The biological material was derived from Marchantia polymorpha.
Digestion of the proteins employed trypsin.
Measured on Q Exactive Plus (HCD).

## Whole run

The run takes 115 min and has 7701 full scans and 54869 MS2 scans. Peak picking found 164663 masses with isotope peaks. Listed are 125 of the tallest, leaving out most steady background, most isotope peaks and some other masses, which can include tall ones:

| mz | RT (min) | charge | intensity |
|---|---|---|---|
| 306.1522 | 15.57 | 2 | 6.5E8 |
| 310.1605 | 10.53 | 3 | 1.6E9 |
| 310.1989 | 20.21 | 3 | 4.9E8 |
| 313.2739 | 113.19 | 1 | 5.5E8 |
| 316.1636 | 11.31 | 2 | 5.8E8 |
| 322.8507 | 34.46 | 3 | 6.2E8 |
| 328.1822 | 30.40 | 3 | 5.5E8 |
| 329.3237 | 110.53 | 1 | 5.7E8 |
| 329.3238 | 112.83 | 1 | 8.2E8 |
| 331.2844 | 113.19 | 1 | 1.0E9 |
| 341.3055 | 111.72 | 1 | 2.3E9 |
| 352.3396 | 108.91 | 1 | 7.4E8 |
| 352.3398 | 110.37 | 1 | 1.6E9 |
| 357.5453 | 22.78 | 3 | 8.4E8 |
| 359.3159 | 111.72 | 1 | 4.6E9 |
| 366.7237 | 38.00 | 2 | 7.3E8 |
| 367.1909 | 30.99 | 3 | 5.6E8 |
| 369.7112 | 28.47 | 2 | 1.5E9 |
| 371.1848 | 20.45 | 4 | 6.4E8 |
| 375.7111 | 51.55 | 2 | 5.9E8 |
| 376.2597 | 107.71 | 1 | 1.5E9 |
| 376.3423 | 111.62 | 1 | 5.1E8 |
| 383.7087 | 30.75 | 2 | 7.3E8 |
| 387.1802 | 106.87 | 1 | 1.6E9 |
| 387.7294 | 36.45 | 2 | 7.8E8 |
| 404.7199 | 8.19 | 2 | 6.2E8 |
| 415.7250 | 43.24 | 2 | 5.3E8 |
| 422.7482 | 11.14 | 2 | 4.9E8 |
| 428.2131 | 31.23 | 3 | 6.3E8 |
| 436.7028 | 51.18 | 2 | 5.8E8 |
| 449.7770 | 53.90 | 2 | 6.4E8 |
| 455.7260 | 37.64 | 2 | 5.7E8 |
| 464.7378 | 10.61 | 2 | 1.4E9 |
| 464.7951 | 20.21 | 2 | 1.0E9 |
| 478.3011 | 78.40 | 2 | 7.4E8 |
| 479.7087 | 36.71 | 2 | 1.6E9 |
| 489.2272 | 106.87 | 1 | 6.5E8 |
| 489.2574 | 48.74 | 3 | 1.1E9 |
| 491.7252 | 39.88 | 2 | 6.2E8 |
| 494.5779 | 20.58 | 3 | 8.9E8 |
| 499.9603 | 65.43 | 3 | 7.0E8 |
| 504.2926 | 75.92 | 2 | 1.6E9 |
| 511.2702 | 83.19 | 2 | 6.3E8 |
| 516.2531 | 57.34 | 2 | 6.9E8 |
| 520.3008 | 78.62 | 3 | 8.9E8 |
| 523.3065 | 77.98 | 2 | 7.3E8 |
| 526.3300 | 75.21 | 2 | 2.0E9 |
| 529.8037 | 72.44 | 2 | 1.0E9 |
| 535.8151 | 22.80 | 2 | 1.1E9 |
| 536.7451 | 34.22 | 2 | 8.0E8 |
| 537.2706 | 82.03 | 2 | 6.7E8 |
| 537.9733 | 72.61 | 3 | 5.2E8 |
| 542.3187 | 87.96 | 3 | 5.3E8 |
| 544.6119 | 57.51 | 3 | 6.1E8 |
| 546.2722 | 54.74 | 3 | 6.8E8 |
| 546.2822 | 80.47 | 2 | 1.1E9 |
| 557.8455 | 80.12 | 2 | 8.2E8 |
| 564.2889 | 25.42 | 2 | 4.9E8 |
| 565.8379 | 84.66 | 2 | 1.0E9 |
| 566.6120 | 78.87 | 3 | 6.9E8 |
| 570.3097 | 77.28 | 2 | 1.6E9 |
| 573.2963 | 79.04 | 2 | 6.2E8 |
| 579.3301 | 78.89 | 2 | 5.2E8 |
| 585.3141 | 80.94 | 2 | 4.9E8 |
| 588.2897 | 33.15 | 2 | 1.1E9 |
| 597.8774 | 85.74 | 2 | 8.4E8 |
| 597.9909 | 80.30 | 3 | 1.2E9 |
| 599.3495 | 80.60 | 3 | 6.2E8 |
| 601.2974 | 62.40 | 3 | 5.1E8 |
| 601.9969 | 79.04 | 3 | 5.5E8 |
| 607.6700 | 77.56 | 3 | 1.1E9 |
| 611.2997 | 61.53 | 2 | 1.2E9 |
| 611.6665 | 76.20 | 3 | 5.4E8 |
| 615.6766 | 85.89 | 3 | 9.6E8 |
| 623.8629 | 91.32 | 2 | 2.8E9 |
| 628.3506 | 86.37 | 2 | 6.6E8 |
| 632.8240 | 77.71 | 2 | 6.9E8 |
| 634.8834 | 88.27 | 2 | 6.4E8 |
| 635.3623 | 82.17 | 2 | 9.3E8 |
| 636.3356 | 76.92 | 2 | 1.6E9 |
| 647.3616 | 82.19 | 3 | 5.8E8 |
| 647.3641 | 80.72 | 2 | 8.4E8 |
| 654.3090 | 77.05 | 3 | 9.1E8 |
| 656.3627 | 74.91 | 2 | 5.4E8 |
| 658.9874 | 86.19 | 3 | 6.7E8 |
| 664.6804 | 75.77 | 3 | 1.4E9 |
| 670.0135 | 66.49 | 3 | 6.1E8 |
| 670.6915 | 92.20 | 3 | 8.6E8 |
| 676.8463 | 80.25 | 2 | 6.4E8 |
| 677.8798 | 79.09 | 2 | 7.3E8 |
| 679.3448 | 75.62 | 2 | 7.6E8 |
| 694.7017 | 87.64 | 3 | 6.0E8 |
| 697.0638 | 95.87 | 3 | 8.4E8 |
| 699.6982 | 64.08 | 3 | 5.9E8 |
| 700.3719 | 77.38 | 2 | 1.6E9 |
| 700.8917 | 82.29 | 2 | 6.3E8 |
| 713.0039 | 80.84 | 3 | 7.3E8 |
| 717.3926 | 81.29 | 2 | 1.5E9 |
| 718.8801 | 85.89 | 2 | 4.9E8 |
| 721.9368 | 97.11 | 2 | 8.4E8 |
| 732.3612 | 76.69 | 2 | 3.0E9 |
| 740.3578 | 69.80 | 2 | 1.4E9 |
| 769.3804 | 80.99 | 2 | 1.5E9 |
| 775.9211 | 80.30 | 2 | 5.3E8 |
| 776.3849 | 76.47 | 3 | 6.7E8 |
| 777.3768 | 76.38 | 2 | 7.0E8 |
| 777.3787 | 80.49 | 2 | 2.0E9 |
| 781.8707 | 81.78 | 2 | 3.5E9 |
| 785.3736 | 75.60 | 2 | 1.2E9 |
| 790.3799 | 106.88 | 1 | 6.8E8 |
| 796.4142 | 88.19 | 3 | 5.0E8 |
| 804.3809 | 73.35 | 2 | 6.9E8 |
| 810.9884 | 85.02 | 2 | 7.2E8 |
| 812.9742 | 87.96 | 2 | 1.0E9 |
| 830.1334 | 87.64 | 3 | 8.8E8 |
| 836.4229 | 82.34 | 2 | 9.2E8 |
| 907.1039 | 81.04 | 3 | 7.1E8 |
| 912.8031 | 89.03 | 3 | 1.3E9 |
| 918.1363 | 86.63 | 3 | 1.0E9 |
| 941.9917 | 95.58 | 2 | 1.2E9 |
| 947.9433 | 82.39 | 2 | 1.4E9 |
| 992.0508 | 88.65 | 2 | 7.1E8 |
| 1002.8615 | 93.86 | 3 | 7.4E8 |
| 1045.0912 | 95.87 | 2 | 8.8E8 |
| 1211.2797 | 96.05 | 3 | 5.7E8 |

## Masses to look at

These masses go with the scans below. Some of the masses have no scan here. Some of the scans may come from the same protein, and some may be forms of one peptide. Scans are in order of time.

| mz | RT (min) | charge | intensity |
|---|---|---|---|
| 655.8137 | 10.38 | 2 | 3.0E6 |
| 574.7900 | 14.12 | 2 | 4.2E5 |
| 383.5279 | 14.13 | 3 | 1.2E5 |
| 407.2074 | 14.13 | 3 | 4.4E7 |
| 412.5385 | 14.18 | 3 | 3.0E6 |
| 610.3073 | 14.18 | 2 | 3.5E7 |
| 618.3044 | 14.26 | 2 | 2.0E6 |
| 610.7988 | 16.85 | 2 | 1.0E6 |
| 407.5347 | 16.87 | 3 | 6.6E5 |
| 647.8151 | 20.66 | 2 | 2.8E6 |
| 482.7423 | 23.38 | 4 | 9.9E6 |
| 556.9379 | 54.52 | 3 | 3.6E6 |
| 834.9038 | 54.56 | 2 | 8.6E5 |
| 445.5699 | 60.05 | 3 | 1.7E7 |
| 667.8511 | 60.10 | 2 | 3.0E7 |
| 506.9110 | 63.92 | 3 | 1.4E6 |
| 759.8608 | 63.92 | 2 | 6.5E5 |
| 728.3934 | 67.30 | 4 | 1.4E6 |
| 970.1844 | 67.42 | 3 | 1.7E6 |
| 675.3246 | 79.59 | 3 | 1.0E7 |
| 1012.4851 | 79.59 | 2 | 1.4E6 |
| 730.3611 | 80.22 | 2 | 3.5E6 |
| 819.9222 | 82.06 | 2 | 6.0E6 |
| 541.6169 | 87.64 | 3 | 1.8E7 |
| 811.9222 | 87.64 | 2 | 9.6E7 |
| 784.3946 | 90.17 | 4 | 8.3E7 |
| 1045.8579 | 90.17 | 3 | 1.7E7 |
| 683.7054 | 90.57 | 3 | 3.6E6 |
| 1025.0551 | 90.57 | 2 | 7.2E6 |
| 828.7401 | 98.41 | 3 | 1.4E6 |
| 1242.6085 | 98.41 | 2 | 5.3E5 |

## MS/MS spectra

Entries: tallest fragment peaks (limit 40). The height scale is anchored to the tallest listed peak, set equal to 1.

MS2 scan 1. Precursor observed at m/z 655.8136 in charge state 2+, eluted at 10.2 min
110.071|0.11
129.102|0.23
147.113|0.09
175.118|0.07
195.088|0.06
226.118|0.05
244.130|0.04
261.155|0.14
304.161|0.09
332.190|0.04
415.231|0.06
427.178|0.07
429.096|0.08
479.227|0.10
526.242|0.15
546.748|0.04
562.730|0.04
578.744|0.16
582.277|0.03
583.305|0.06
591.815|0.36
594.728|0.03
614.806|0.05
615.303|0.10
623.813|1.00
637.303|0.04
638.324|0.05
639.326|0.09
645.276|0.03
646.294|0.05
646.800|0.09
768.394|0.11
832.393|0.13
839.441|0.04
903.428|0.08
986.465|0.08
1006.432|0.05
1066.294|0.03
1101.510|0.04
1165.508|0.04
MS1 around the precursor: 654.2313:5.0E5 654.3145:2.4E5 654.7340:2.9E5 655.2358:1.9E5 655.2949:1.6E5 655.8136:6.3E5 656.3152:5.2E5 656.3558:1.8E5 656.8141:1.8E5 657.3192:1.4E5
Candidates: {"RAQLM[Oxidation]TDAM[Oxidation]NK": "80%", "another sequence or form": "20%"}
Source protein: alanine transaminase (AXG93_4620s2190, A0A176VX62), if the peptide is right
Assigned peaks: parent-CH4SO(2+) = 623.813, y(1)-H2O = 129.102, y(2) = 261.155, b(7) = 832.393, b(7)-CH4SO = 768.394, y(4) = 479.227, parent-H2O(2+) = 646.800, y(1) = 147.113, b(8) = 903.428, b(9)-CH4SO = 986.465, y(4)-CH4SO = 415.231, y(2)-NH3 = 244.130

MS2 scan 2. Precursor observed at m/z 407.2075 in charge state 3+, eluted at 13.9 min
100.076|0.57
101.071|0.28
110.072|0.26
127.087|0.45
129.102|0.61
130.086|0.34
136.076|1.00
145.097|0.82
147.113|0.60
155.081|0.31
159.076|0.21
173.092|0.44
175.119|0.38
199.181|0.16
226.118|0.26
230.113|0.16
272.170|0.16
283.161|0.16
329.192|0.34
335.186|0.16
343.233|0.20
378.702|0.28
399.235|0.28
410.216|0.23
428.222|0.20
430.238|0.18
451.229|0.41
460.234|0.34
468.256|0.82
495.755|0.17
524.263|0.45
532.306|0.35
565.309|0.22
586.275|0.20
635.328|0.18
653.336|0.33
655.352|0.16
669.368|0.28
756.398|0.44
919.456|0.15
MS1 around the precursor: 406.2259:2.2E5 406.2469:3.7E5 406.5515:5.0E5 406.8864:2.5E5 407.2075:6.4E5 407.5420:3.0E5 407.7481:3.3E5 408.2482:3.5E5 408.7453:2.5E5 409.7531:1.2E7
Candidates: {"ATGAYSHSQGIK": "99%"}
Source protein: alanine transaminase (AXG93_4620s2190, A0A176VX62)
Assigned peaks: Imm-Y = 136.076, a(2) = 145.097, y(1)-H2O = 129.102, y(1) = 147.113, y(10)(2+) = 524.263, b(2) = 173.092, y(7) = 756.398, y(8)-H2O(2+) = 451.229, y(5) = 532.306, y(8)(2+) = 460.234, y(1)-NH3 = 130.086, b(2)-H2O = 155.081, Imm-Q = 101.071, y(7)(2+) = 378.702, y(6) = 669.368, Imm-H = 110.072, int(TG) = 159.076, y(9)(2+) = 495.755, y(6)(2+) = 335.186, b(3) = 230.113, y(8) = 919.456

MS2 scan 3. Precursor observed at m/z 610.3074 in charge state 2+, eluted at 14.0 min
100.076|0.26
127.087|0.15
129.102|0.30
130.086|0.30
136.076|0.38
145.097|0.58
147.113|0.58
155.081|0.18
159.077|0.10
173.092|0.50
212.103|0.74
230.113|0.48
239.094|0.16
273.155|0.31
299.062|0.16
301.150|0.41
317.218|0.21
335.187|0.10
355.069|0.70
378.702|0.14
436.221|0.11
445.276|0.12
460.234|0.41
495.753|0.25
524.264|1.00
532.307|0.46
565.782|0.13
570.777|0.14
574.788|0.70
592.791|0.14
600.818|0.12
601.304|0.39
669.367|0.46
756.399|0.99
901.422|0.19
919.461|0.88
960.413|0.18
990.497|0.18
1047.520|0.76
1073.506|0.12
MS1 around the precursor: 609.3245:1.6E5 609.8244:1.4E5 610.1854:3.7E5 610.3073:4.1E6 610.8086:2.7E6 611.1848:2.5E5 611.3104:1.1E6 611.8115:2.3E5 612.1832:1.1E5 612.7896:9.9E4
Same neutral mass as scan 2, in a different charge state and at about the same time. Recurring here: scan 2's y(6), y(6)(2+), y(7), y(7)(2+), y(8), y(8)(2+), y(9)(2+) and y(10)(2+).
Candidates: {"ATGAYSHSQGIK": "99%"}
Source protein: alanine transaminase (AXG93_4620s2190, A0A176VX62)
Assigned peaks: y(10)(2+) = 524.264, y(7) = 756.399, y(8) = 919.461, y(10) = 1047.520, b(3)-H2O = 212.103, y(11)(2+) = 574.788, a(2) = 145.097, y(1) = 147.113, b(2) = 173.092, b(3) = 230.113, y(5) = 532.307, y(6) = 669.367, b(4) = 301.150, y(8)(2+) = 460.234, parent-H2O(2+) = 601.304, Imm-Y = 136.076, a(4) = 273.155, y(1)-NH3 = 130.086, y(1)-H2O = 129.102, y(9)(2+) = 495.753, y(3) = 317.218, b(2)-H2O = 155.081, y(9) = 990.497, b(10) = 960.413, y(7)(2+) = 378.702, y(11)-H2O(2+) = 565.782, b(11) = 1073.506, y(4) = 445.276, y(6)(2+) = 335.187, int(TG) = 159.077

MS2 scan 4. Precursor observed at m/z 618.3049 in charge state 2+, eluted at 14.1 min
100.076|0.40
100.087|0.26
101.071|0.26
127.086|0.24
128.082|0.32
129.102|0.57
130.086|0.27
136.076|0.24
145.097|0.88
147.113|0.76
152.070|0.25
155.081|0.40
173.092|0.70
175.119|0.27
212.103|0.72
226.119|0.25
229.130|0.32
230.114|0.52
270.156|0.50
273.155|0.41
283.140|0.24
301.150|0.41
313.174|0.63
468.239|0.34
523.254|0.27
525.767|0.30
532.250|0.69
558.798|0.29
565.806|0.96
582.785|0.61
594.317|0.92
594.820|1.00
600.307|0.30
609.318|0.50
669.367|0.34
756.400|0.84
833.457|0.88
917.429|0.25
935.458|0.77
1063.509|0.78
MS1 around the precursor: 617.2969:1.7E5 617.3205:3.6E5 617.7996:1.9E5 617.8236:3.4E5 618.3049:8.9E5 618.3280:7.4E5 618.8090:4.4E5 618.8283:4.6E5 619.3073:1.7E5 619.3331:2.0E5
Candidates: no reliable match

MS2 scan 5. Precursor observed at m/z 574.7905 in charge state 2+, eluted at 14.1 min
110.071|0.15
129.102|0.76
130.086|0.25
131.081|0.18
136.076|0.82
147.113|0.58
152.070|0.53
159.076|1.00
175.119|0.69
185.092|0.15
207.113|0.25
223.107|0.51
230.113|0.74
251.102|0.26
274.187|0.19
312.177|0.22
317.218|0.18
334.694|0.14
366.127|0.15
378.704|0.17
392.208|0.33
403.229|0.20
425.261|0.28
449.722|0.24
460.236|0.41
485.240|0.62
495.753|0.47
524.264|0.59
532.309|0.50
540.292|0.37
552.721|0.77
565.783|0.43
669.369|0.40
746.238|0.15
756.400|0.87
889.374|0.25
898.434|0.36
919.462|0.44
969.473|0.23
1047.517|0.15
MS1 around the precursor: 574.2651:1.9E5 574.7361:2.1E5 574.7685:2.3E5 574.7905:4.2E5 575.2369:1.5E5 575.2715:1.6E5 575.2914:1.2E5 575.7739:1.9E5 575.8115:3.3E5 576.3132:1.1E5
Compared with scan 3, this peptide measures about 71.03 Da lighter. Recurring here: scan 3's y(6), y(7), y(7)(2+), y(8), y(8)(2+), y(9)(2+), y(10) and y(10)(2+). Shifted by that mass: scan 3's b(3) to 159.076 (b(2) here), b(4) to 230.113 (b(3) here), b(10) to 889.374 (b(9) here).
Candidates: {"TGAYSHSQGIK": "99%"}
Source protein: alanine transaminase (AXG93_4620s2190, A0A176VX62)
Assigned peaks: b(2) = 159.076, y(7) = 756.400, Imm-Y = 136.076, y(1)-H2O = 129.102, b(3) = 230.113, y(10)(2+) = 524.264, y(1) = 147.113, int(YS-CO) = 223.107, y(5) = 532.309, y(9)(2+) = 495.753, y(8) = 919.462, parent-H2O(2+) = 565.783, y(8)(2+) = 460.236, y(6) = 669.369, int(YS) = 251.102, b(9) = 889.374, y(1)-NH3 = 130.086, a(2) = 131.081, y(3) = 317.218, y(7)(2+) = 378.704, y(10) = 1047.517, Imm-H = 110.071

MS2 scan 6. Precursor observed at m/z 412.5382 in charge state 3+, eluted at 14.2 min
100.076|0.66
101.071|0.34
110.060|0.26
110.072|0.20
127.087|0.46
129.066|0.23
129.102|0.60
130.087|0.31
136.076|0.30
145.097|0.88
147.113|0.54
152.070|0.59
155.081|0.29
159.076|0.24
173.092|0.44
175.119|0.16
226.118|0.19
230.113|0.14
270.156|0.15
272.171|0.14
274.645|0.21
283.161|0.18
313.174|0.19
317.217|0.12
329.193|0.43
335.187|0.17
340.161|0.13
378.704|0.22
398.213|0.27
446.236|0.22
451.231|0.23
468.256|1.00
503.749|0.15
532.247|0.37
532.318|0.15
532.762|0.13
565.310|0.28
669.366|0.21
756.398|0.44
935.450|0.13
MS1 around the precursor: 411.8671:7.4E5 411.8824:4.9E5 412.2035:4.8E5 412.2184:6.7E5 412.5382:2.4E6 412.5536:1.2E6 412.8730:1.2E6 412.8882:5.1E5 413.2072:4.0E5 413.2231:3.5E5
Candidates: unknown

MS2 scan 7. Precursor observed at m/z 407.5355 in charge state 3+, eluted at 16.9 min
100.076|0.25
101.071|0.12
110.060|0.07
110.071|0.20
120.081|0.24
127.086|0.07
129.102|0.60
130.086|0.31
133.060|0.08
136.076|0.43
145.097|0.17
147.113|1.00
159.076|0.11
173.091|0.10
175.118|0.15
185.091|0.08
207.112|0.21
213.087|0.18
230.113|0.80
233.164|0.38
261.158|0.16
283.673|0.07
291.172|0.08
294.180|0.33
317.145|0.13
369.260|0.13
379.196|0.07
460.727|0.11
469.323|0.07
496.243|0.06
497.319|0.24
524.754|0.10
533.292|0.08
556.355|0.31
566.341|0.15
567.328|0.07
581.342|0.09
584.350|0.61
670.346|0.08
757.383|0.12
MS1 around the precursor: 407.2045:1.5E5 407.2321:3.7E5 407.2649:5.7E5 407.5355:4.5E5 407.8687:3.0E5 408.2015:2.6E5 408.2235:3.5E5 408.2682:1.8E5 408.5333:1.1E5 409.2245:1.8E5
Against scan 2, this peptide measures about 0.98 Da heavier. Shared peaks include scan 2's b(2), b(3) and y(1). Shifted by that mass, divided by the ion's charge: that scan's y(5) to 533.292, y(6) to 670.346, y(7) to 757.383, y(7)(2+) to 379.196, y(8)(2+) to 460.727.
Candidates: {"ATGAYSHSQ[Deamidated]GIK": "90%"}
Source protein: alanine transaminase (AXG93_4620s2190, A0A176VX62)
Assigned peaks: y(1) = 147.113, b(3) = 230.113, y(1)-H2O = 129.102, Imm-Y = 136.076, y(1)-NH3 = 130.086, Imm-H = 110.071, a(2) = 145.097, y(7) = 757.383, y(8)(2+) = 460.727, int(TG) = 159.076, b(2) = 173.091, y(10)(2+) = 524.754, y(5) = 533.292, y(6) = 670.346, y(7)(2+) = 379.196, y(9)(2+) = 496.243

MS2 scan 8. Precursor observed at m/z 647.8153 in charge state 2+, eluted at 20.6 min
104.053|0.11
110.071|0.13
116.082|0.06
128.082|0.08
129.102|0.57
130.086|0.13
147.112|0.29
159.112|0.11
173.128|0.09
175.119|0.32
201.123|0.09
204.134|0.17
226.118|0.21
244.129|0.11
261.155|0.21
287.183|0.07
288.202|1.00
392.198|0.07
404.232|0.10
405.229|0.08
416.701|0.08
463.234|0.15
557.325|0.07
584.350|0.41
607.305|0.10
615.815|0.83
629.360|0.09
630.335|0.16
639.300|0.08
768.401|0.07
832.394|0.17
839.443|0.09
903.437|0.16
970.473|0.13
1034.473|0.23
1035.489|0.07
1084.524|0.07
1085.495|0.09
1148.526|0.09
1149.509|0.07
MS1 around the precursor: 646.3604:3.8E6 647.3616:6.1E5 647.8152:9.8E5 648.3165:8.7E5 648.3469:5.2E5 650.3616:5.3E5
Candidates: {"RAQLM[Oxidation]TDAMNK": "85%", "another sequence or form": "15%"}
Source protein: alanine transaminase (AXG93_4620s2190, A0A176VX62)
Assigned peaks: parent-CH4SO(2+) = 615.815, y(1)-H2O = 129.102, y(1) = 147.112, b(9) = 1034.473, y(2) = 261.155, b(7) = 832.394, b(8) = 903.437, y(4) = 463.234, y(1)-NH3 = 130.086, b(9)-CH4SO = 970.473, y(2)-NH3 = 244.129, Imm-M = 104.053, b(10) = 1148.526, parent-NH3(2+) = 639.300, b(7)(2+) = 416.701, b(7)-CH4SO = 768.401, y(3) = 392.198, b(10)-CH4SO = 1084.524

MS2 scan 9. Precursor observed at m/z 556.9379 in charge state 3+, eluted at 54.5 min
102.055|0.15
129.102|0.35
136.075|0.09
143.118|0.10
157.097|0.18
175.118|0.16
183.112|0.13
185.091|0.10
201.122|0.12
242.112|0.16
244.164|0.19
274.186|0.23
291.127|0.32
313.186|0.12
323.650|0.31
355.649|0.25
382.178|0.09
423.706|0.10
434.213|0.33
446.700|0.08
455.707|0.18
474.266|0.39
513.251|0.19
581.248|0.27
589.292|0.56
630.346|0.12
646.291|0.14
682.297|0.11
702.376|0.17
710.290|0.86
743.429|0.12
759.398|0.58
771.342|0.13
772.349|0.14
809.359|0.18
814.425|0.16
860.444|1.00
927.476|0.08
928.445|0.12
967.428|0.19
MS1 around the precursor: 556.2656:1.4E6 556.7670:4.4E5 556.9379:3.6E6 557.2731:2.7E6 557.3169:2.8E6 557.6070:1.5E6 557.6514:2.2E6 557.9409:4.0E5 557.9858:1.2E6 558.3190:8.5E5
Candidates: {"RGGYM[Oxidation]EVTGLDAEVR": "99%"}
Source protein: alanine transaminase (AXG93_4620s2190, A0A176VX62)
Assigned peaks: y(8) = 860.444, b(6) = 710.290, y(7) = 759.398, y(5) = 589.292, y(4) = 474.266, b(4) = 434.213, b(5)(2+) = 291.127, b(5) = 581.248, b(6)(2+) = 355.649, y(2) = 274.186, b(9) = 967.428, b(8)(2+) = 455.707, b(7) = 809.359, y(6) = 702.376, y(1) = 175.118, Imm-E = 102.055, b(6)-CH4SO = 646.291, int(VT-H2O) = 183.112, int(VT) = 201.122, a(6) = 682.297, Imm-Y = 136.075, b(8)-H2O(2+) = 446.700

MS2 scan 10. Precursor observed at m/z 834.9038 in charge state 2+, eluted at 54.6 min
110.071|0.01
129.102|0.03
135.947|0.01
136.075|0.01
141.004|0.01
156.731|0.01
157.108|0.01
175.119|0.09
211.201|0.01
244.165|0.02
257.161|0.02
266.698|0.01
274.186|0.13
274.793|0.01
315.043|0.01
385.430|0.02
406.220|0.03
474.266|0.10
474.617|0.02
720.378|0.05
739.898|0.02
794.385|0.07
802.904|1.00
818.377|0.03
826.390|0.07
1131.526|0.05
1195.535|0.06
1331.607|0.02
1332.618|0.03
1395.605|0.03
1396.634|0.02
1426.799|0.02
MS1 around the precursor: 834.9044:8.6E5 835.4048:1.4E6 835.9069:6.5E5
The same neutral mass as scan 9, at another charge and at about the same time. Shared peaks include that scan's y(1), y(2) and y(4).
Candidates: {"RGGYM[Oxidation]EVTGLDAEVR": "60%", "another sequence or form": "40%"}
Source protein: alanine transaminase (AXG93_4620s2190, A0A176VX62), if the peptide is right
Assigned peaks: parent-CH4SO(2+) = 802.904, y(2) = 274.186, y(4) = 474.266, y(1) = 175.119, parent-NH3(2+) = 826.390, b(11) = 1195.535, b(13) = 1395.605, y(2)-NH3 = 257.161, y(1)-H2O = 157.108, Imm-Y = 136.075

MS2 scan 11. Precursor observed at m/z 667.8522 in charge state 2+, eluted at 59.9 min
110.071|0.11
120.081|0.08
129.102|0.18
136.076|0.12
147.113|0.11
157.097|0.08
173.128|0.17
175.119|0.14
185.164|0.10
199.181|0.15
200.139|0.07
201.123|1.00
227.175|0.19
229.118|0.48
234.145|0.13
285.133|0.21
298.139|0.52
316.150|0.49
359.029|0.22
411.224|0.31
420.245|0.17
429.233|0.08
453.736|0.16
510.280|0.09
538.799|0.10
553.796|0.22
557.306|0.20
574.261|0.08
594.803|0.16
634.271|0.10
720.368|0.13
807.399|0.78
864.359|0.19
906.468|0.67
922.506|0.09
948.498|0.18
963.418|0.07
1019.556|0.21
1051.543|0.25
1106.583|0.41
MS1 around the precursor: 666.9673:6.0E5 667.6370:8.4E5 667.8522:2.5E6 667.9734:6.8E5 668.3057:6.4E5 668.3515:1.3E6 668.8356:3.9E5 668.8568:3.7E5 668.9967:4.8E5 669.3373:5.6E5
Candidates: {"DLSLVSYHSVSK": "99%"}
Source protein: alanine transaminase (AXG93_4620s2190, A0A176VX62)
Assigned peaks: a(2) = 201.123, y(7) = 807.399, y(8) = 906.468, b(3)-H2O = 298.139, b(3) = 316.150, b(2) = 229.118, y(10) = 1106.583, b(4)-H2O = 411.224, y(10)(2+) = 553.796, y(9) = 1019.556, y(5) = 557.306, y(1)-H2O = 129.102, y(4) = 420.245, y(8)(2+) = 453.736, b(11)(2+) = 594.803, y(2) = 234.145, y(6) = 720.368, Imm-Y = 136.076, y(1) = 147.113, Imm-H = 110.071, y(9)(2+) = 510.280, b(4) = 429.233

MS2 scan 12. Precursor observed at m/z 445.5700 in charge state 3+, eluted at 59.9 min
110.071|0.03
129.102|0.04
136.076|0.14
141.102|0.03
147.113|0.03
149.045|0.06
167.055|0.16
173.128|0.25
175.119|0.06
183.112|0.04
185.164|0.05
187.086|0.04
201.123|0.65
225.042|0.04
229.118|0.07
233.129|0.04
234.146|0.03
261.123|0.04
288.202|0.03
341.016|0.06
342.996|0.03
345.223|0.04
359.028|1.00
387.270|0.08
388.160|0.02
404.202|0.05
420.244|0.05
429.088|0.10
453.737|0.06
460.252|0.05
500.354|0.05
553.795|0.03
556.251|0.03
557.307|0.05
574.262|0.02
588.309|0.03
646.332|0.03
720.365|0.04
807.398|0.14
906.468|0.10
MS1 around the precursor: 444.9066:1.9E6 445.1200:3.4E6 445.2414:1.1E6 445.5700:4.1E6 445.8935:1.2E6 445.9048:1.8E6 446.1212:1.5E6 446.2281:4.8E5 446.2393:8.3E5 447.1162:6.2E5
The same neutral mass as scan 11, at another charge and at about the same time. The peaks in common include scan 11's y(2), y(4), y(5), y(6), y(7), y(8), y(8)(2+) and y(10)(2+).
Candidates: {"DLSLVSYHSVSK": "99%"}
Source protein: alanine transaminase (AXG93_4620s2190, A0A176VX62)
Assigned peaks: a(2) = 201.123, y(7) = 807.398, Imm-Y = 136.076, y(8) = 906.468, b(2) = 229.118, y(8)(2+) = 453.737, y(4) = 420.244, y(5) = 557.307, y(7)(2+) = 404.202, y(1)-H2O = 129.102, y(6) = 720.365, Imm-H = 110.071, y(1) = 147.113, y(2) = 234.146, y(10)(2+) = 553.795, int(SYH) = 388.160

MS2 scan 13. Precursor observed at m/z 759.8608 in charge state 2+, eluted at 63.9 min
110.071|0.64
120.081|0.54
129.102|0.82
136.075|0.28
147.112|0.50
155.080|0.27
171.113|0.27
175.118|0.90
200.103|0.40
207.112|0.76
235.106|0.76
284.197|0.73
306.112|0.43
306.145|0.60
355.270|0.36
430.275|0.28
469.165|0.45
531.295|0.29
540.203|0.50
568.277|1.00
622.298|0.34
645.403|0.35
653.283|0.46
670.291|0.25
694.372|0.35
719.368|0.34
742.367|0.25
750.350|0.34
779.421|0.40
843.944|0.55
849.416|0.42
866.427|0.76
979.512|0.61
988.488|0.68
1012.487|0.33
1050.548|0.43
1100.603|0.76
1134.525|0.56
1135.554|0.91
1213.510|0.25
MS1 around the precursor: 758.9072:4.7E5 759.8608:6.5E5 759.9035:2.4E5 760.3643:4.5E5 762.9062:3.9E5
Candidates: {"DESHALFSSDAIAR": "90%"}
Source protein: alanine transaminase (AXG93_4620s2190, A0A176VX62)
Assigned peaks: y(1) = 175.118, y(8) = 866.427, Imm-H = 110.071, y(9) = 979.512, Imm-F = 120.081, b(5) = 540.203, b(6) = 653.283, b(4) = 469.165, y(10) = 1050.548, y(8)-NH3 = 849.416, y(7) = 719.368, y(4) = 430.275

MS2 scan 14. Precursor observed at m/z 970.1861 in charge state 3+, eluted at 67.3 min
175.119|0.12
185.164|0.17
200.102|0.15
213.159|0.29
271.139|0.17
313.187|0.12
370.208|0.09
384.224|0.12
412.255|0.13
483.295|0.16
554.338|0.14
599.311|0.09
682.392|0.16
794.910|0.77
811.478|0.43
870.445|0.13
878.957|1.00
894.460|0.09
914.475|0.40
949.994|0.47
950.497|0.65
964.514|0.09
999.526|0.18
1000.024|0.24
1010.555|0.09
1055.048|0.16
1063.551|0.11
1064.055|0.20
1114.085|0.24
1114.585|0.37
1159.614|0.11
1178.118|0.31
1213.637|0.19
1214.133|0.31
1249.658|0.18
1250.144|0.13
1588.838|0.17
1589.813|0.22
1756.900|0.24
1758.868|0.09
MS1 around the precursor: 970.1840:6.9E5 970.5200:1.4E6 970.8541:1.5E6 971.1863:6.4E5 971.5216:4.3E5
Candidates: {"VLAQAAGATQVAAPAPGSTSPNHPGAAAGLVR": "90%"}
Source protein: alanine transaminase (AXG93_4620s2190, A0A176VX62)
Assigned peaks: y(19)(2+) = 878.957, y(17)(2+) = 794.910, y(21)(2+) 13C = 950.497, y(21)(2+) = 949.994, y(9) = 811.478, y(20)(2+) = 914.475, y(24)(2+) 13C = 1114.585, y(27)(2+) 13C = 1214.133, y(26)(2+) = 1178.118, b(2) = 213.159, y(22)(2+) 13C = 1000.024, y(24)(2+) = 1114.085, y(19) = 1756.900, y(23)(2+) 13C = 1064.055, y(27)(2+) = 1213.637, y(22)(2+) = 999.526, a(2) = 185.164, y(17) = 1588.838, int(AQA) = 271.139, y(23)-NH3(2+) = 1055.048, b(8) = 682.392, b(5) = 483.295, int(AQ) = 200.102, b(6) = 554.338, b(4) = 412.255, y(19)-NH3(2+) = 870.445, y(1) = 175.119, int(LAQ) = 313.187, int(LAQA) = 384.224, y(12) = 1159.614, y(23)(2+) = 1063.551, parent-NH3(3+) = 964.514, b(10)-NH3 = 894.460, b(11) = 1010.555, int(QVAA) = 370.208

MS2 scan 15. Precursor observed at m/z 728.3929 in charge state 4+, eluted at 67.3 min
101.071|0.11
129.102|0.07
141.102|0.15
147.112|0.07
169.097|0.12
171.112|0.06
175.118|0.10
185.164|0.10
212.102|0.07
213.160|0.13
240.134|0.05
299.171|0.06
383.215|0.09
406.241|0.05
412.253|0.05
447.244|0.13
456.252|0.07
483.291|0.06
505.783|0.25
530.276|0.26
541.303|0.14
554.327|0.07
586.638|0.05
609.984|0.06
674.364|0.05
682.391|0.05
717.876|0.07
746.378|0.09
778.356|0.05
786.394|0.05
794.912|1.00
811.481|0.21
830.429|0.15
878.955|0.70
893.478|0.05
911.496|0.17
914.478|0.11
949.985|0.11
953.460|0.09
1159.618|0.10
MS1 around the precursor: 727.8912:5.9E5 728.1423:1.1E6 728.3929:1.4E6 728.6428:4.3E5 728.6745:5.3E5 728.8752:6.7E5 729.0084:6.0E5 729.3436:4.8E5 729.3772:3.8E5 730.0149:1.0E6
Candidates: {"VLAQAAGATQVAAPAPGSTSPNHPGAAAGLVR as its M+2 isotope": "99%"}
Source protein: alanine transaminase (AXG93_4620s2190, A0A176VX62)
Assigned peaks: y(17)(2+) = 794.912, y(19)(2+) = 878.955, y(17)(3+) = 530.276, y(9) = 811.481, b(10) = 911.496, y(18)(2+) = 830.429, int(AP-CO) = 141.102, b(2) = 213.160, int(AP) = 169.097, Imm-Q = 101.071, y(20)(2+) = 914.478, y(21)(2+) = 949.985, a(2) = 185.164, y(12) = 1159.618, y(1) = 175.118, y(16)(2+) = 746.378, y(15)(2+) = 717.876, int(PN) = 212.102, b(6) = 554.327, y(20)(3+) = 609.984, int(VA) = 171.112, b(5) = 483.291, int(QVA) = 299.171, y(14)(2+) = 674.364, y(9)(2+) = 406.241, b(8) = 682.391, b(10)-H2O = 893.478, b(4) = 412.253, y(17)-NH3(2+) = 786.394, int(AAP) = 240.134

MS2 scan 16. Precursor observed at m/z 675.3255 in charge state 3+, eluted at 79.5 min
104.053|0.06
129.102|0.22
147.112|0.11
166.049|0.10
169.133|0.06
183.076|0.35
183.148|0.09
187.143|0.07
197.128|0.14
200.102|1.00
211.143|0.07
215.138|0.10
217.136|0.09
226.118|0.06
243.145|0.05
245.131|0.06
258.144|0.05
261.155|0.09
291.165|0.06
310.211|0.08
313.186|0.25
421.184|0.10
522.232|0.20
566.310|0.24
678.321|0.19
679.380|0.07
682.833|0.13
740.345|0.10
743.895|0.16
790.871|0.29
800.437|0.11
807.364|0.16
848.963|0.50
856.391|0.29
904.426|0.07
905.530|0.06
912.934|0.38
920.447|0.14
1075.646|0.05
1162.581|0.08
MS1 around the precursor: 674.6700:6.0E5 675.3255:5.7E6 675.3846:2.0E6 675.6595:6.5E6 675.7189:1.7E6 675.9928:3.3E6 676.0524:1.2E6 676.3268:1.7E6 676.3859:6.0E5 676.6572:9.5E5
Candidates: {"AQLMTDAMNKLEGVTC[Carbamidomethyl]NK": "99%"}
Source protein: alanine transaminase (AXG93_4620s2190, A0A176VX62)
Assigned peaks: b(2) = 200.102, y(16)(2+) = 912.934, b(2)-NH3 = 183.076, y(15)(2+) = 856.391, y(14)(2+) = 790.871, b(3) = 313.186, y(1)-H2O = 129.102, y(4) = 522.232, y(6) = 678.321, y(7) = 807.364, y(8) = 920.447, y(12)(2+) = 682.833, y(1) = 147.112, y(3) = 421.184, y(13)(2+) = 740.345, y(2) = 261.155, int(LM-CO) = 217.136, y(10) = 1162.581, y(16)-NH3(2+) = 904.426, Imm-M = 104.053, int(LM) = 245.131, y(2)-H2O = 243.145, int(GVT) = 258.144

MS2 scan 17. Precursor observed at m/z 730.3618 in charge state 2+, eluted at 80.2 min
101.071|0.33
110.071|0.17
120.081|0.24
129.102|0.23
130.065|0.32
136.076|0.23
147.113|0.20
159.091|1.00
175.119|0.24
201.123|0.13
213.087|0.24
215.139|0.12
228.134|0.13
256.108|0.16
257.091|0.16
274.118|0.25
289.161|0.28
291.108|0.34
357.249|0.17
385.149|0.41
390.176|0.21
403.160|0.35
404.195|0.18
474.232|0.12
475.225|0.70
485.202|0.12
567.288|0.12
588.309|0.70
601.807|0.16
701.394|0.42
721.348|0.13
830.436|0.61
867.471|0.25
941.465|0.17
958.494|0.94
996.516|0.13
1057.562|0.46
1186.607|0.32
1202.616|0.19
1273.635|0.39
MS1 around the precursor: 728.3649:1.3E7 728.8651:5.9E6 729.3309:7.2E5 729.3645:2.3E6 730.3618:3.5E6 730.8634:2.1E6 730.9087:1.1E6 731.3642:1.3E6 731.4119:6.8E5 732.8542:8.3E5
Candidates: {"WSEVQEILGEGGR": "99%"}
Source protein: Uncharacterized protein (AXG93_3903s1060, A0A176VPN2)
Assigned peaks: Imm-W = 159.091, y(9) = 958.494, y(6) = 588.309, y(5) = 475.225, y(8) = 830.436, y(10) = 1057.562, y(7) = 701.394, b(3)-H2O = 385.149, y(12) = 1273.635, b(3) = 403.160, Imm-Q = 101.071, y(11) = 1186.607, y(3) = 289.161, b(2) = 274.118, y(1) = 175.119, y(9)-NH3 = 941.465, b(2)-H2O = 256.108, int(VQ) = 228.134

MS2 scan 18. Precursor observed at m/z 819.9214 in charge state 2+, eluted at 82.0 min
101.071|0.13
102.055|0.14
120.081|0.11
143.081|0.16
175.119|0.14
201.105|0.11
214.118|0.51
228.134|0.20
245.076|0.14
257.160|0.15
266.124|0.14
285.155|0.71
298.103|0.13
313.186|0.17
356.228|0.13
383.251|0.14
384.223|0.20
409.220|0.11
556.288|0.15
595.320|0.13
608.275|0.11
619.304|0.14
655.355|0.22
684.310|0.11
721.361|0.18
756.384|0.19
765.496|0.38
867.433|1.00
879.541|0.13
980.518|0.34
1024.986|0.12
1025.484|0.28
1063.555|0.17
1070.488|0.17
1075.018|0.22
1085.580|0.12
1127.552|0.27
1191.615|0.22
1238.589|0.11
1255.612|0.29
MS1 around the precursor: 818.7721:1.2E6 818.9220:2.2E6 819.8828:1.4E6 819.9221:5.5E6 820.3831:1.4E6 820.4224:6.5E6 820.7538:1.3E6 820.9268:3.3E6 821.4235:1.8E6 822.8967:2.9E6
Candidates: {"AAAAVQM[Oxidation]LPDVFYAR": "99%"}
Source protein: alanine transaminase (AXG93_4620s2190, A0A176VX62)
Assigned peaks: y(7) = 867.433, b(4) = 285.155, b(3) = 214.118, y(8) = 980.518, y(10) = 1255.612, y(9) = 1127.552, y(5) = 655.355, y(10)-CH4SO = 1191.615, b(5) = 384.223, int(VQ) = 228.134, int(AAAV) = 313.186, y(9)-CH4SO = 1063.555, b(2) = 143.081, a(4) = 257.160, y(4) = 556.288, y(1) = 175.119, y(10)-H2O(2+) = 619.304, a(5) = 356.228, b(7)-CH4SO = 595.320, Imm-Q = 101.071, Imm-F = 120.081, y(10)-NH3 = 1238.589, y(3) = 409.220

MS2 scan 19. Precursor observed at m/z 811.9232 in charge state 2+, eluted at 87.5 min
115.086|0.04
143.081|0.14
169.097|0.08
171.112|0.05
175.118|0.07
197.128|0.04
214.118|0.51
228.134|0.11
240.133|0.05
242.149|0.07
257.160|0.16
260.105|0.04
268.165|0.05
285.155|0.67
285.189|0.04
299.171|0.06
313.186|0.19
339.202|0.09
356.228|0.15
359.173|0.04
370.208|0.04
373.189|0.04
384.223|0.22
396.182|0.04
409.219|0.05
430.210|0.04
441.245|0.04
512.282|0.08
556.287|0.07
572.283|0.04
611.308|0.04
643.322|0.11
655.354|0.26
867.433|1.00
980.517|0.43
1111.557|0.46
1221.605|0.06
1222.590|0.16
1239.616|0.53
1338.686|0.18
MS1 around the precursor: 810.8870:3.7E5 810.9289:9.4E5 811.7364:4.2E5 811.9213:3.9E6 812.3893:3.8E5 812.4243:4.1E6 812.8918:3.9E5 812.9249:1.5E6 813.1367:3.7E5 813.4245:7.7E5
Against scan 18, the neutral mass is about 16.00 Da lighter. The peaks in common include scan 18's b(4), b(5), y(1), y(3), y(4), y(5), y(7) and y(8). Moved by the same mass: that scan's y(9) to 1111.557, y(10) to 1239.616.
Candidates: {"AAAAVQMLPDVFYAR": "99%"}
Source protein: alanine transaminase (AXG93_4620s2190, A0A176VX62)
Assigned peaks: y(7) = 867.433, b(4) = 285.155, y(10) = 1239.616, b(3) = 214.118, y(9) = 1111.557, y(8) = 980.517, y(5) = 655.354, b(5) = 384.223, int(AAAV) = 313.186, y(11) = 1338.686, a(4) = 257.160, y(10)-NH3 = 1222.590, a(5) = 356.228, b(2) = 143.081, b(7) = 643.322, int(VQ) = 228.134, b(6) = 512.282, y(1) = 175.118, int(AAV) = 242.149, y(4) = 556.287, int(AVQ) = 299.171, y(10)-H2O = 1221.605, int(AV) = 171.112, y(3) = 409.219, int(VQM) = 359.173, y(10)-H2O(2+) = 611.308, int(QM) = 260.105, a(2) = 115.086, int(QML) = 373.189, int(AAVQ) = 370.208, int(AVQM) = 430.210

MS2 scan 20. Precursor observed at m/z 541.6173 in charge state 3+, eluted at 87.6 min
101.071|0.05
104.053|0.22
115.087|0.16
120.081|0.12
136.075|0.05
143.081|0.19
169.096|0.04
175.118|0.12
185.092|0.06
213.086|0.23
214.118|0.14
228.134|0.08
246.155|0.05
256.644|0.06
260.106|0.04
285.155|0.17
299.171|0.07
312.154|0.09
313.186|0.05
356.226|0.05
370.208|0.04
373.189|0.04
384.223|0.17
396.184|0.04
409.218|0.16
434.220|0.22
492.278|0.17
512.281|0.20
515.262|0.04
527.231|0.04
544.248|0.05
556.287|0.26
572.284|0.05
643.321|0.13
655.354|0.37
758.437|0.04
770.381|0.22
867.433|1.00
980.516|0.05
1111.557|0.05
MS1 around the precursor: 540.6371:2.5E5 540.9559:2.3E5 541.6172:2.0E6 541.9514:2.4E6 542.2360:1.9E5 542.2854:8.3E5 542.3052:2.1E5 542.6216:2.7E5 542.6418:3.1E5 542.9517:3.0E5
Same neutral mass as scan 19, at another charge and at about the same time. Recurring here: that scan's b(7), y(1), y(3), y(4), y(5), y(7), y(8) and y(9).
Candidates: {"AAAAVQMLPDVFYAR": "99%"}
Source protein: alanine transaminase (AXG93_4620s2190, A0A176VX62)
Assigned peaks: y(7) = 867.433, y(5) = 655.354, y(4) = 556.287, int(PD) = 213.086, y(6) = 770.381, Imm-M = 104.053, y(7)(2+) = 434.220, b(6) = 512.281, b(2) = 143.081, b(4) = 285.155, b(5) = 384.223, y(3) = 409.218, a(2) = 115.087, b(3) = 214.118, b(7) = 643.321, y(1) = 175.118, Imm-F = 120.081, int(PDV) = 312.154, int(VQ) = 228.134, int(AVQ) = 299.171, int(PD-CO) = 185.092, Imm-Q = 101.071, a(5) = 356.226, y(8) = 980.516, int(AAAV) = 313.186, y(9) = 1111.557, y(2) = 246.155, Imm-Y = 136.075, int(QML) = 373.189, int(QM) = 260.106, int(AAVQ) = 370.208

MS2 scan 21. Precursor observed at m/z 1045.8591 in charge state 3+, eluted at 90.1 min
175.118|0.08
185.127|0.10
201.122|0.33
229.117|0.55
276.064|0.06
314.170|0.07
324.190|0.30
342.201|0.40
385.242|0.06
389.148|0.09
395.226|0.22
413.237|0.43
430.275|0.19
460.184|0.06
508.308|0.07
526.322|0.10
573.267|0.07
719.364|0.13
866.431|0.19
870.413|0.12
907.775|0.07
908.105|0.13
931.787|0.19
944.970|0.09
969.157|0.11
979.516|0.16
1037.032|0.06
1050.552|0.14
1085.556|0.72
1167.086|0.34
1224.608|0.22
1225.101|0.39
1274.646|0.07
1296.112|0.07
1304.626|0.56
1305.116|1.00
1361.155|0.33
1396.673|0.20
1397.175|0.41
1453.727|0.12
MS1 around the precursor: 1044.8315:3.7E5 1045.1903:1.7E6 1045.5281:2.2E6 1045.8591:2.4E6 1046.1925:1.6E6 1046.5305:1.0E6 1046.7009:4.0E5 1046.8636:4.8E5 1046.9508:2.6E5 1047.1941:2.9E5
Candidates: {"EVLALC[Carbamidomethyl]DYPALLEKDESHALFSSDAIAR as its M+2 isotope": "99%"}
Source protein: alanine transaminase (AXG93_4620s2190, A0A176VX62)
Assigned peaks: y(23)(2+) 13C = 1305.116, y(20)(2+) = 1085.556, y(23)(2+) = 1304.626, b(2) = 229.117, b(4) = 413.237, y(25)(2+) 13C = 1397.175, b(3) = 342.201, y(22)(2+) 13C = 1225.101, y(21)(2+) = 1167.086, a(2) = 201.122, y(24)(2+) = 1361.155, b(3)-H2O = 324.190, y(22)(2+) = 1224.608, b(4)-H2O = 395.226, y(25)(2+) = 1396.673, y(8) = 866.431, y(4) = 430.275, y(9) = 979.516, y(10) = 1050.552, y(7) = 719.364, b(5) = 526.322, int(LA) = 185.127, int(LC[Carbamidomethyl]D) = 389.148, y(17)(2+) = 944.970, y(1) = 175.118, y(23)-NH3(2+) = 1296.112, y(12) = 1274.646, b(5)-H2O = 508.308, a(4) = 385.242, int(C[Carbamidomethyl]D) = 276.064, int(ALC[Carbamidomethyl]D) = 460.184, y(19)(2+) = 1037.032

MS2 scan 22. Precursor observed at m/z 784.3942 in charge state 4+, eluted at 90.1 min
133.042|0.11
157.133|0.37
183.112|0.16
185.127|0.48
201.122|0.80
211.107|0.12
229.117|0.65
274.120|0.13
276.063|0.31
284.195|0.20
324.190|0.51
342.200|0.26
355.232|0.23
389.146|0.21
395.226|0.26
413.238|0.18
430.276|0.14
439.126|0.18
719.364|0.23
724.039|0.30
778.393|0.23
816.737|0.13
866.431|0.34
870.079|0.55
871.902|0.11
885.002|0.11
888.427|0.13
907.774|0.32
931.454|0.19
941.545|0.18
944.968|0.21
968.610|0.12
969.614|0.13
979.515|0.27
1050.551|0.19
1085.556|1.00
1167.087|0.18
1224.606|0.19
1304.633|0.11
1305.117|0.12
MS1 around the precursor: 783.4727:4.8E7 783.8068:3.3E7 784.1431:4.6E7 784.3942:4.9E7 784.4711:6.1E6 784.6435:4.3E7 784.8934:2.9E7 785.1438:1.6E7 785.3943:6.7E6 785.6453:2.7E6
Candidates: {"EVLALC[Carbamidomethyl]DYPALLEKDESHALFSSDAIAR as its M+1 isotope": "99%"}
Source protein: alanine transaminase (AXG93_4620s2190, A0A176VX62)
Assigned peaks: y(20)(2+) = 1085.556, a(2) = 201.122, b(2) = 229.117, y(23)(3+) = 870.079, b(3)-H2O = 324.190, int(LA) = 185.127, int(LA-CO) = 157.133, y(8) = 866.431, y(24)(3+) = 907.774, int(C[Carbamidomethyl]D) = 276.063, y(20)(3+) = 724.039, y(9) = 979.515, b(4)-H2O = 395.226, b(3) = 342.200, y(21)(3+) = 778.393, y(7) = 719.364, int(LC[Carbamidomethyl]D) = 389.146, y(17)(2+) = 944.968, int(VLA) = 284.195, y(22)(2+) = 1224.606, y(25)(3+) = 931.454, y(10) = 1050.551, b(4) = 413.238, int(C[Carbamidomethyl]DY) = 439.126, y(21)(2+) = 1167.087, y(4) = 430.276, y(16)(2+) = 888.427, int(LC[Carbamidomethyl]) = 274.120, y(22)(3+) = 816.737, b(2)-H2O = 211.107, Imm-C(cam) = 133.042

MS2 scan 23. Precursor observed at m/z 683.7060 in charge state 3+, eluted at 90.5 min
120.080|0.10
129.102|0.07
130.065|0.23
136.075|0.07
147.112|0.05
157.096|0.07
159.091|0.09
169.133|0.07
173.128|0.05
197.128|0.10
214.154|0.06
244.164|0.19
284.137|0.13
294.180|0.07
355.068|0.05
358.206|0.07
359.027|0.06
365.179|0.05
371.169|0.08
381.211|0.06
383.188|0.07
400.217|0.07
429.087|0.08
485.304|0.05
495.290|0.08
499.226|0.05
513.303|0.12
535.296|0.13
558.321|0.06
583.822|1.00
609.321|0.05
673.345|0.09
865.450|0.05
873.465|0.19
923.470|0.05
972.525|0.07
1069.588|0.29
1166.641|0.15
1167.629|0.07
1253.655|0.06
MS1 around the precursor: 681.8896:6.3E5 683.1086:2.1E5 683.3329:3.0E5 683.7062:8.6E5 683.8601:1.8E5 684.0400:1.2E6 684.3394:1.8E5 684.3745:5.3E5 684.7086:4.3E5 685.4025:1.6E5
Candidates: {"QLSALPWSPPVSIDSINPK": "99%"}
Source protein: alanine transaminase (AXG93_4620s2190, A0A176VX62)
Assigned peaks: y(11)(2+) = 583.822, y(10) = 1069.588, y(2) = 244.164, y(8) = 873.465, y(11) = 1166.641, y(10)(2+) = 535.296, int(PW) = 284.137, b(5) = 513.303, int(PV) = 197.128, y(6) = 673.345, Imm-W = 159.091, int(PWS) = 371.169, b(5)-H2O = 495.290, b(4)-NH3 = 383.188, y(3) = 358.206, b(4) = 400.217, int(PPV) = 294.180, y(9) = 972.525, y(1)-H2O = 129.102, int(PV-CO) = 169.133, a(2) = 214.154, y(5) = 558.321, y(12) = 1253.655, int(SPPV) = 381.211, int(PPVSID) = 609.321, y(1) = 147.112, b(8)-H2O = 865.450, a(5) = 485.304

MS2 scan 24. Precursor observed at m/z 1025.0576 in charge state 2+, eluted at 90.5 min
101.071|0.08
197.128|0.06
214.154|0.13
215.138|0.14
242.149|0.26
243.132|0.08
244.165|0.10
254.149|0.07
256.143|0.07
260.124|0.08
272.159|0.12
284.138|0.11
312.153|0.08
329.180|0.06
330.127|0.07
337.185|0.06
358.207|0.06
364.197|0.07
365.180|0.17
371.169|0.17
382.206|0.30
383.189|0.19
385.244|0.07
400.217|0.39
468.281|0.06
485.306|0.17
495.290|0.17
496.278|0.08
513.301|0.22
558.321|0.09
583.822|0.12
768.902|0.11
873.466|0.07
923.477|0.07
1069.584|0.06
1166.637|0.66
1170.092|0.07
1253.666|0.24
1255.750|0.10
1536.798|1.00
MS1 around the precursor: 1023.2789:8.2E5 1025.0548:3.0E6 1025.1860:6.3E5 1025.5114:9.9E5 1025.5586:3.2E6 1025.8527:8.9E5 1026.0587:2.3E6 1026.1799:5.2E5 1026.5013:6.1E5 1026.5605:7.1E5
The same neutral mass as scan 23, in a different charge state and at about the same time. Recurring here: scan 23's y(2), y(3), y(5), y(8), y(10), y(11), y(11)(2+) and y(12).
Candidates: {"QLSALPWSPPVSIDSINPK": "99%"}
Source protein: alanine transaminase (AXG93_4620s2190, A0A176VX62)
Assigned peaks: y(14) = 1536.798, y(11) = 1166.637, b(4) = 400.217, b(4)-H2O = 382.206, b(2) = 242.149, y(12) = 1253.666, b(5) = 513.301, b(4)-NH3 = 383.189, int(PWS) = 371.169, a(5) = 485.306, b(5)-H2O = 495.290, a(2) = 214.154, y(11)(2+) = 583.822, int(LSA) = 272.159, y(14)(2+) = 768.902, int(PW) = 284.138, y(2) = 244.165, y(5) = 558.321, b(5)-NH3 = 496.278, a(1) = 101.071, b(3)-NH3 = 312.153, int(PW-CO) = 256.143, int(LSA-H2O) = 254.149, int(LSAL) = 385.244, y(8) = 873.466, y(10) = 1069.584, b(3) = 329.180, y(3) = 358.207, int(PV) = 197.128

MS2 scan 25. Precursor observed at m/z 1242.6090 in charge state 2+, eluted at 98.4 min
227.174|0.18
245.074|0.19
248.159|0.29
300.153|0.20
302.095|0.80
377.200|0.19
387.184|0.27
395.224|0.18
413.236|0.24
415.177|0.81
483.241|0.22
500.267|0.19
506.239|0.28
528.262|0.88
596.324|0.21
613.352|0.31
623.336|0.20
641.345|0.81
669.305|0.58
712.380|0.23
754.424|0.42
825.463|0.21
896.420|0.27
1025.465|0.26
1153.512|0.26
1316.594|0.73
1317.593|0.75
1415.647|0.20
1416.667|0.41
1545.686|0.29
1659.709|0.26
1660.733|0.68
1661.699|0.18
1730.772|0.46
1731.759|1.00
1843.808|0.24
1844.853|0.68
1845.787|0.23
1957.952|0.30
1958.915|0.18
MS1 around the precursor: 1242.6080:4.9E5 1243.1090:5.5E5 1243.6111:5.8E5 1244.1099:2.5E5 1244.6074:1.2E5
Candidates: {"DEGLLLLADEVYQENIYEETK": "99%"}
Source protein: alanine transaminase (AXG93_4620s2190, A0A176VX62)
Assigned peaks: b(5) = 528.262, b(6) = 641.345, b(4) = 415.177, b(3) = 302.095, y(10) 13C = 1317.593, y(10) = 1316.594, y(5) = 669.305, y(14) = 1730.772, b(7) = 754.424, a(6) = 613.352, y(2) = 248.159, y(4) = 506.239, a(4) = 387.184, y(7) = 896.420, y(9) = 1153.512, y(13) = 1659.709, y(8) = 1025.465, int(EGLL) = 413.236, y(15) = 1843.808, b(8) = 825.463, int(EGL) = 300.153, y(11) = 1415.647, b(6)-H2O = 623.336, y(3) = 377.200, b(2) = 245.074, a(5) = 500.267, int(LL) = 227.174

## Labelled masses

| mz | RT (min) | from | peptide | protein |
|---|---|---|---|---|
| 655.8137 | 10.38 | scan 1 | RAQLM[Oxidation]TDAM[Oxidation]NK (uncertain) | alanine transaminase (A0A176VX62), if the peptide is right |
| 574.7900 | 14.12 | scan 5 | TGAYSHSQGIK | alanine transaminase (A0A176VX62) |
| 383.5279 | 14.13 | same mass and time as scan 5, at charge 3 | TGAYSHSQGIK | alanine transaminase (A0A176VX62) |
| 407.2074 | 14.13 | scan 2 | ATGAYSHSQGIK | alanine transaminase (A0A176VX62) |
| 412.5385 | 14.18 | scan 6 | unlabelled | - |
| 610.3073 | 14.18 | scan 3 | ATGAYSHSQGIK | alanine transaminase (A0A176VX62) |
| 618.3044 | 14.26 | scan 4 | unlabelled | - |
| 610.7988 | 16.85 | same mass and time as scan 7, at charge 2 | ATGAYSHSQ[Deamidated]GIK | alanine transaminase (A0A176VX62) |
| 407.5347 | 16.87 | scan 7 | ATGAYSHSQ[Deamidated]GIK | alanine transaminase (A0A176VX62) |
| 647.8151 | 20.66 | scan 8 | RAQLM[Oxidation]TDAMNK | alanine transaminase (A0A176VX62) |
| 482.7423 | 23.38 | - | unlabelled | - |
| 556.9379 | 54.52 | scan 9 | RGGYM[Oxidation]EVTGLDAEVR | alanine transaminase (A0A176VX62) |
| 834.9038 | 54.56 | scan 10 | RGGYM[Oxidation]EVTGLDAEVR (uncertain) | alanine transaminase (A0A176VX62), if the peptide is right |
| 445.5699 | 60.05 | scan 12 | DLSLVSYHSVSK | alanine transaminase (A0A176VX62) |
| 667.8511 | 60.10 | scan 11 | DLSLVSYHSVSK | alanine transaminase (A0A176VX62) |
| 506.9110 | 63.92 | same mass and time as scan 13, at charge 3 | DESHALFSSDAIAR | alanine transaminase (A0A176VX62) |
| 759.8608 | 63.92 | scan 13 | DESHALFSSDAIAR | alanine transaminase (A0A176VX62) |
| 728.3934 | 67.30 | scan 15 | VLAQAAGATQVAAPAPGSTSPNHPGAAAGLVR as its M+2 isotope | alanine transaminase (A0A176VX62) |
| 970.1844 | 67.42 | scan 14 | VLAQAAGATQVAAPAPGSTSPNHPGAAAGLVR | alanine transaminase (A0A176VX62) |
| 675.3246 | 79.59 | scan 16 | AQLMTDAMNKLEGVTC[Carbamidomethyl]NK | alanine transaminase (A0A176VX62) |
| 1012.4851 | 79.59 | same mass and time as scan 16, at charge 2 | AQLMTDAMNKLEGVTC[Carbamidomethyl]NK | alanine transaminase (A0A176VX62) |
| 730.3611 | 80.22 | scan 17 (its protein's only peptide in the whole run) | WSEVQEILGEGGR | Uncharacterized protein (A0A176VPN2) (rests on one peptide) |
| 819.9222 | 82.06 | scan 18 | AAAAVQM[Oxidation]LPDVFYAR | alanine transaminase (A0A176VX62) |
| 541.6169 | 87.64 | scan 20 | AAAAVQMLPDVFYAR | alanine transaminase (A0A176VX62) |
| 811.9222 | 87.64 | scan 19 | AAAAVQMLPDVFYAR | alanine transaminase (A0A176VX62) |
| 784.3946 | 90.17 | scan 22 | EVLALC[Carbamidomethyl]DYPALLEKDESHALFSSDAIAR as its M+1 isotope | alanine transaminase (A0A176VX62) |
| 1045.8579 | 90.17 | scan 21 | EVLALC[Carbamidomethyl]DYPALLEKDESHALFSSDAIAR as its M+2 isotope | alanine transaminase (A0A176VX62) |
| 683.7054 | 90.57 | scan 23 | QLSALPWSPPVSIDSINPK | alanine transaminase (A0A176VX62) |
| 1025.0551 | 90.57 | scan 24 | QLSALPWSPPVSIDSINPK | alanine transaminase (A0A176VX62) |
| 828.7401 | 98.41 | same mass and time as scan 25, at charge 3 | DEGLLLLADEVYQENIYEETK | alanine transaminase (A0A176VX62) |
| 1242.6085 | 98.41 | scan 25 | DEGLLLLADEVYQENIYEETK | alanine transaminase (A0A176VX62) |

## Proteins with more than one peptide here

- Scans 2, 3, 5, 7, 8, 9, 11, 12, 13, 14, 15, 16, 18, 19, 20, 21, 22, 23, 24 and 25: 12 peptides of alanine transaminase (AXG93_4620s2190, A0A176VX62). These scans cover residues 12-62, 118-145, 157-168, 299-319, 337-348, 357-371, 423-441 and 461-475 of its 531 residues. Scans 1 and 10 may belong here too.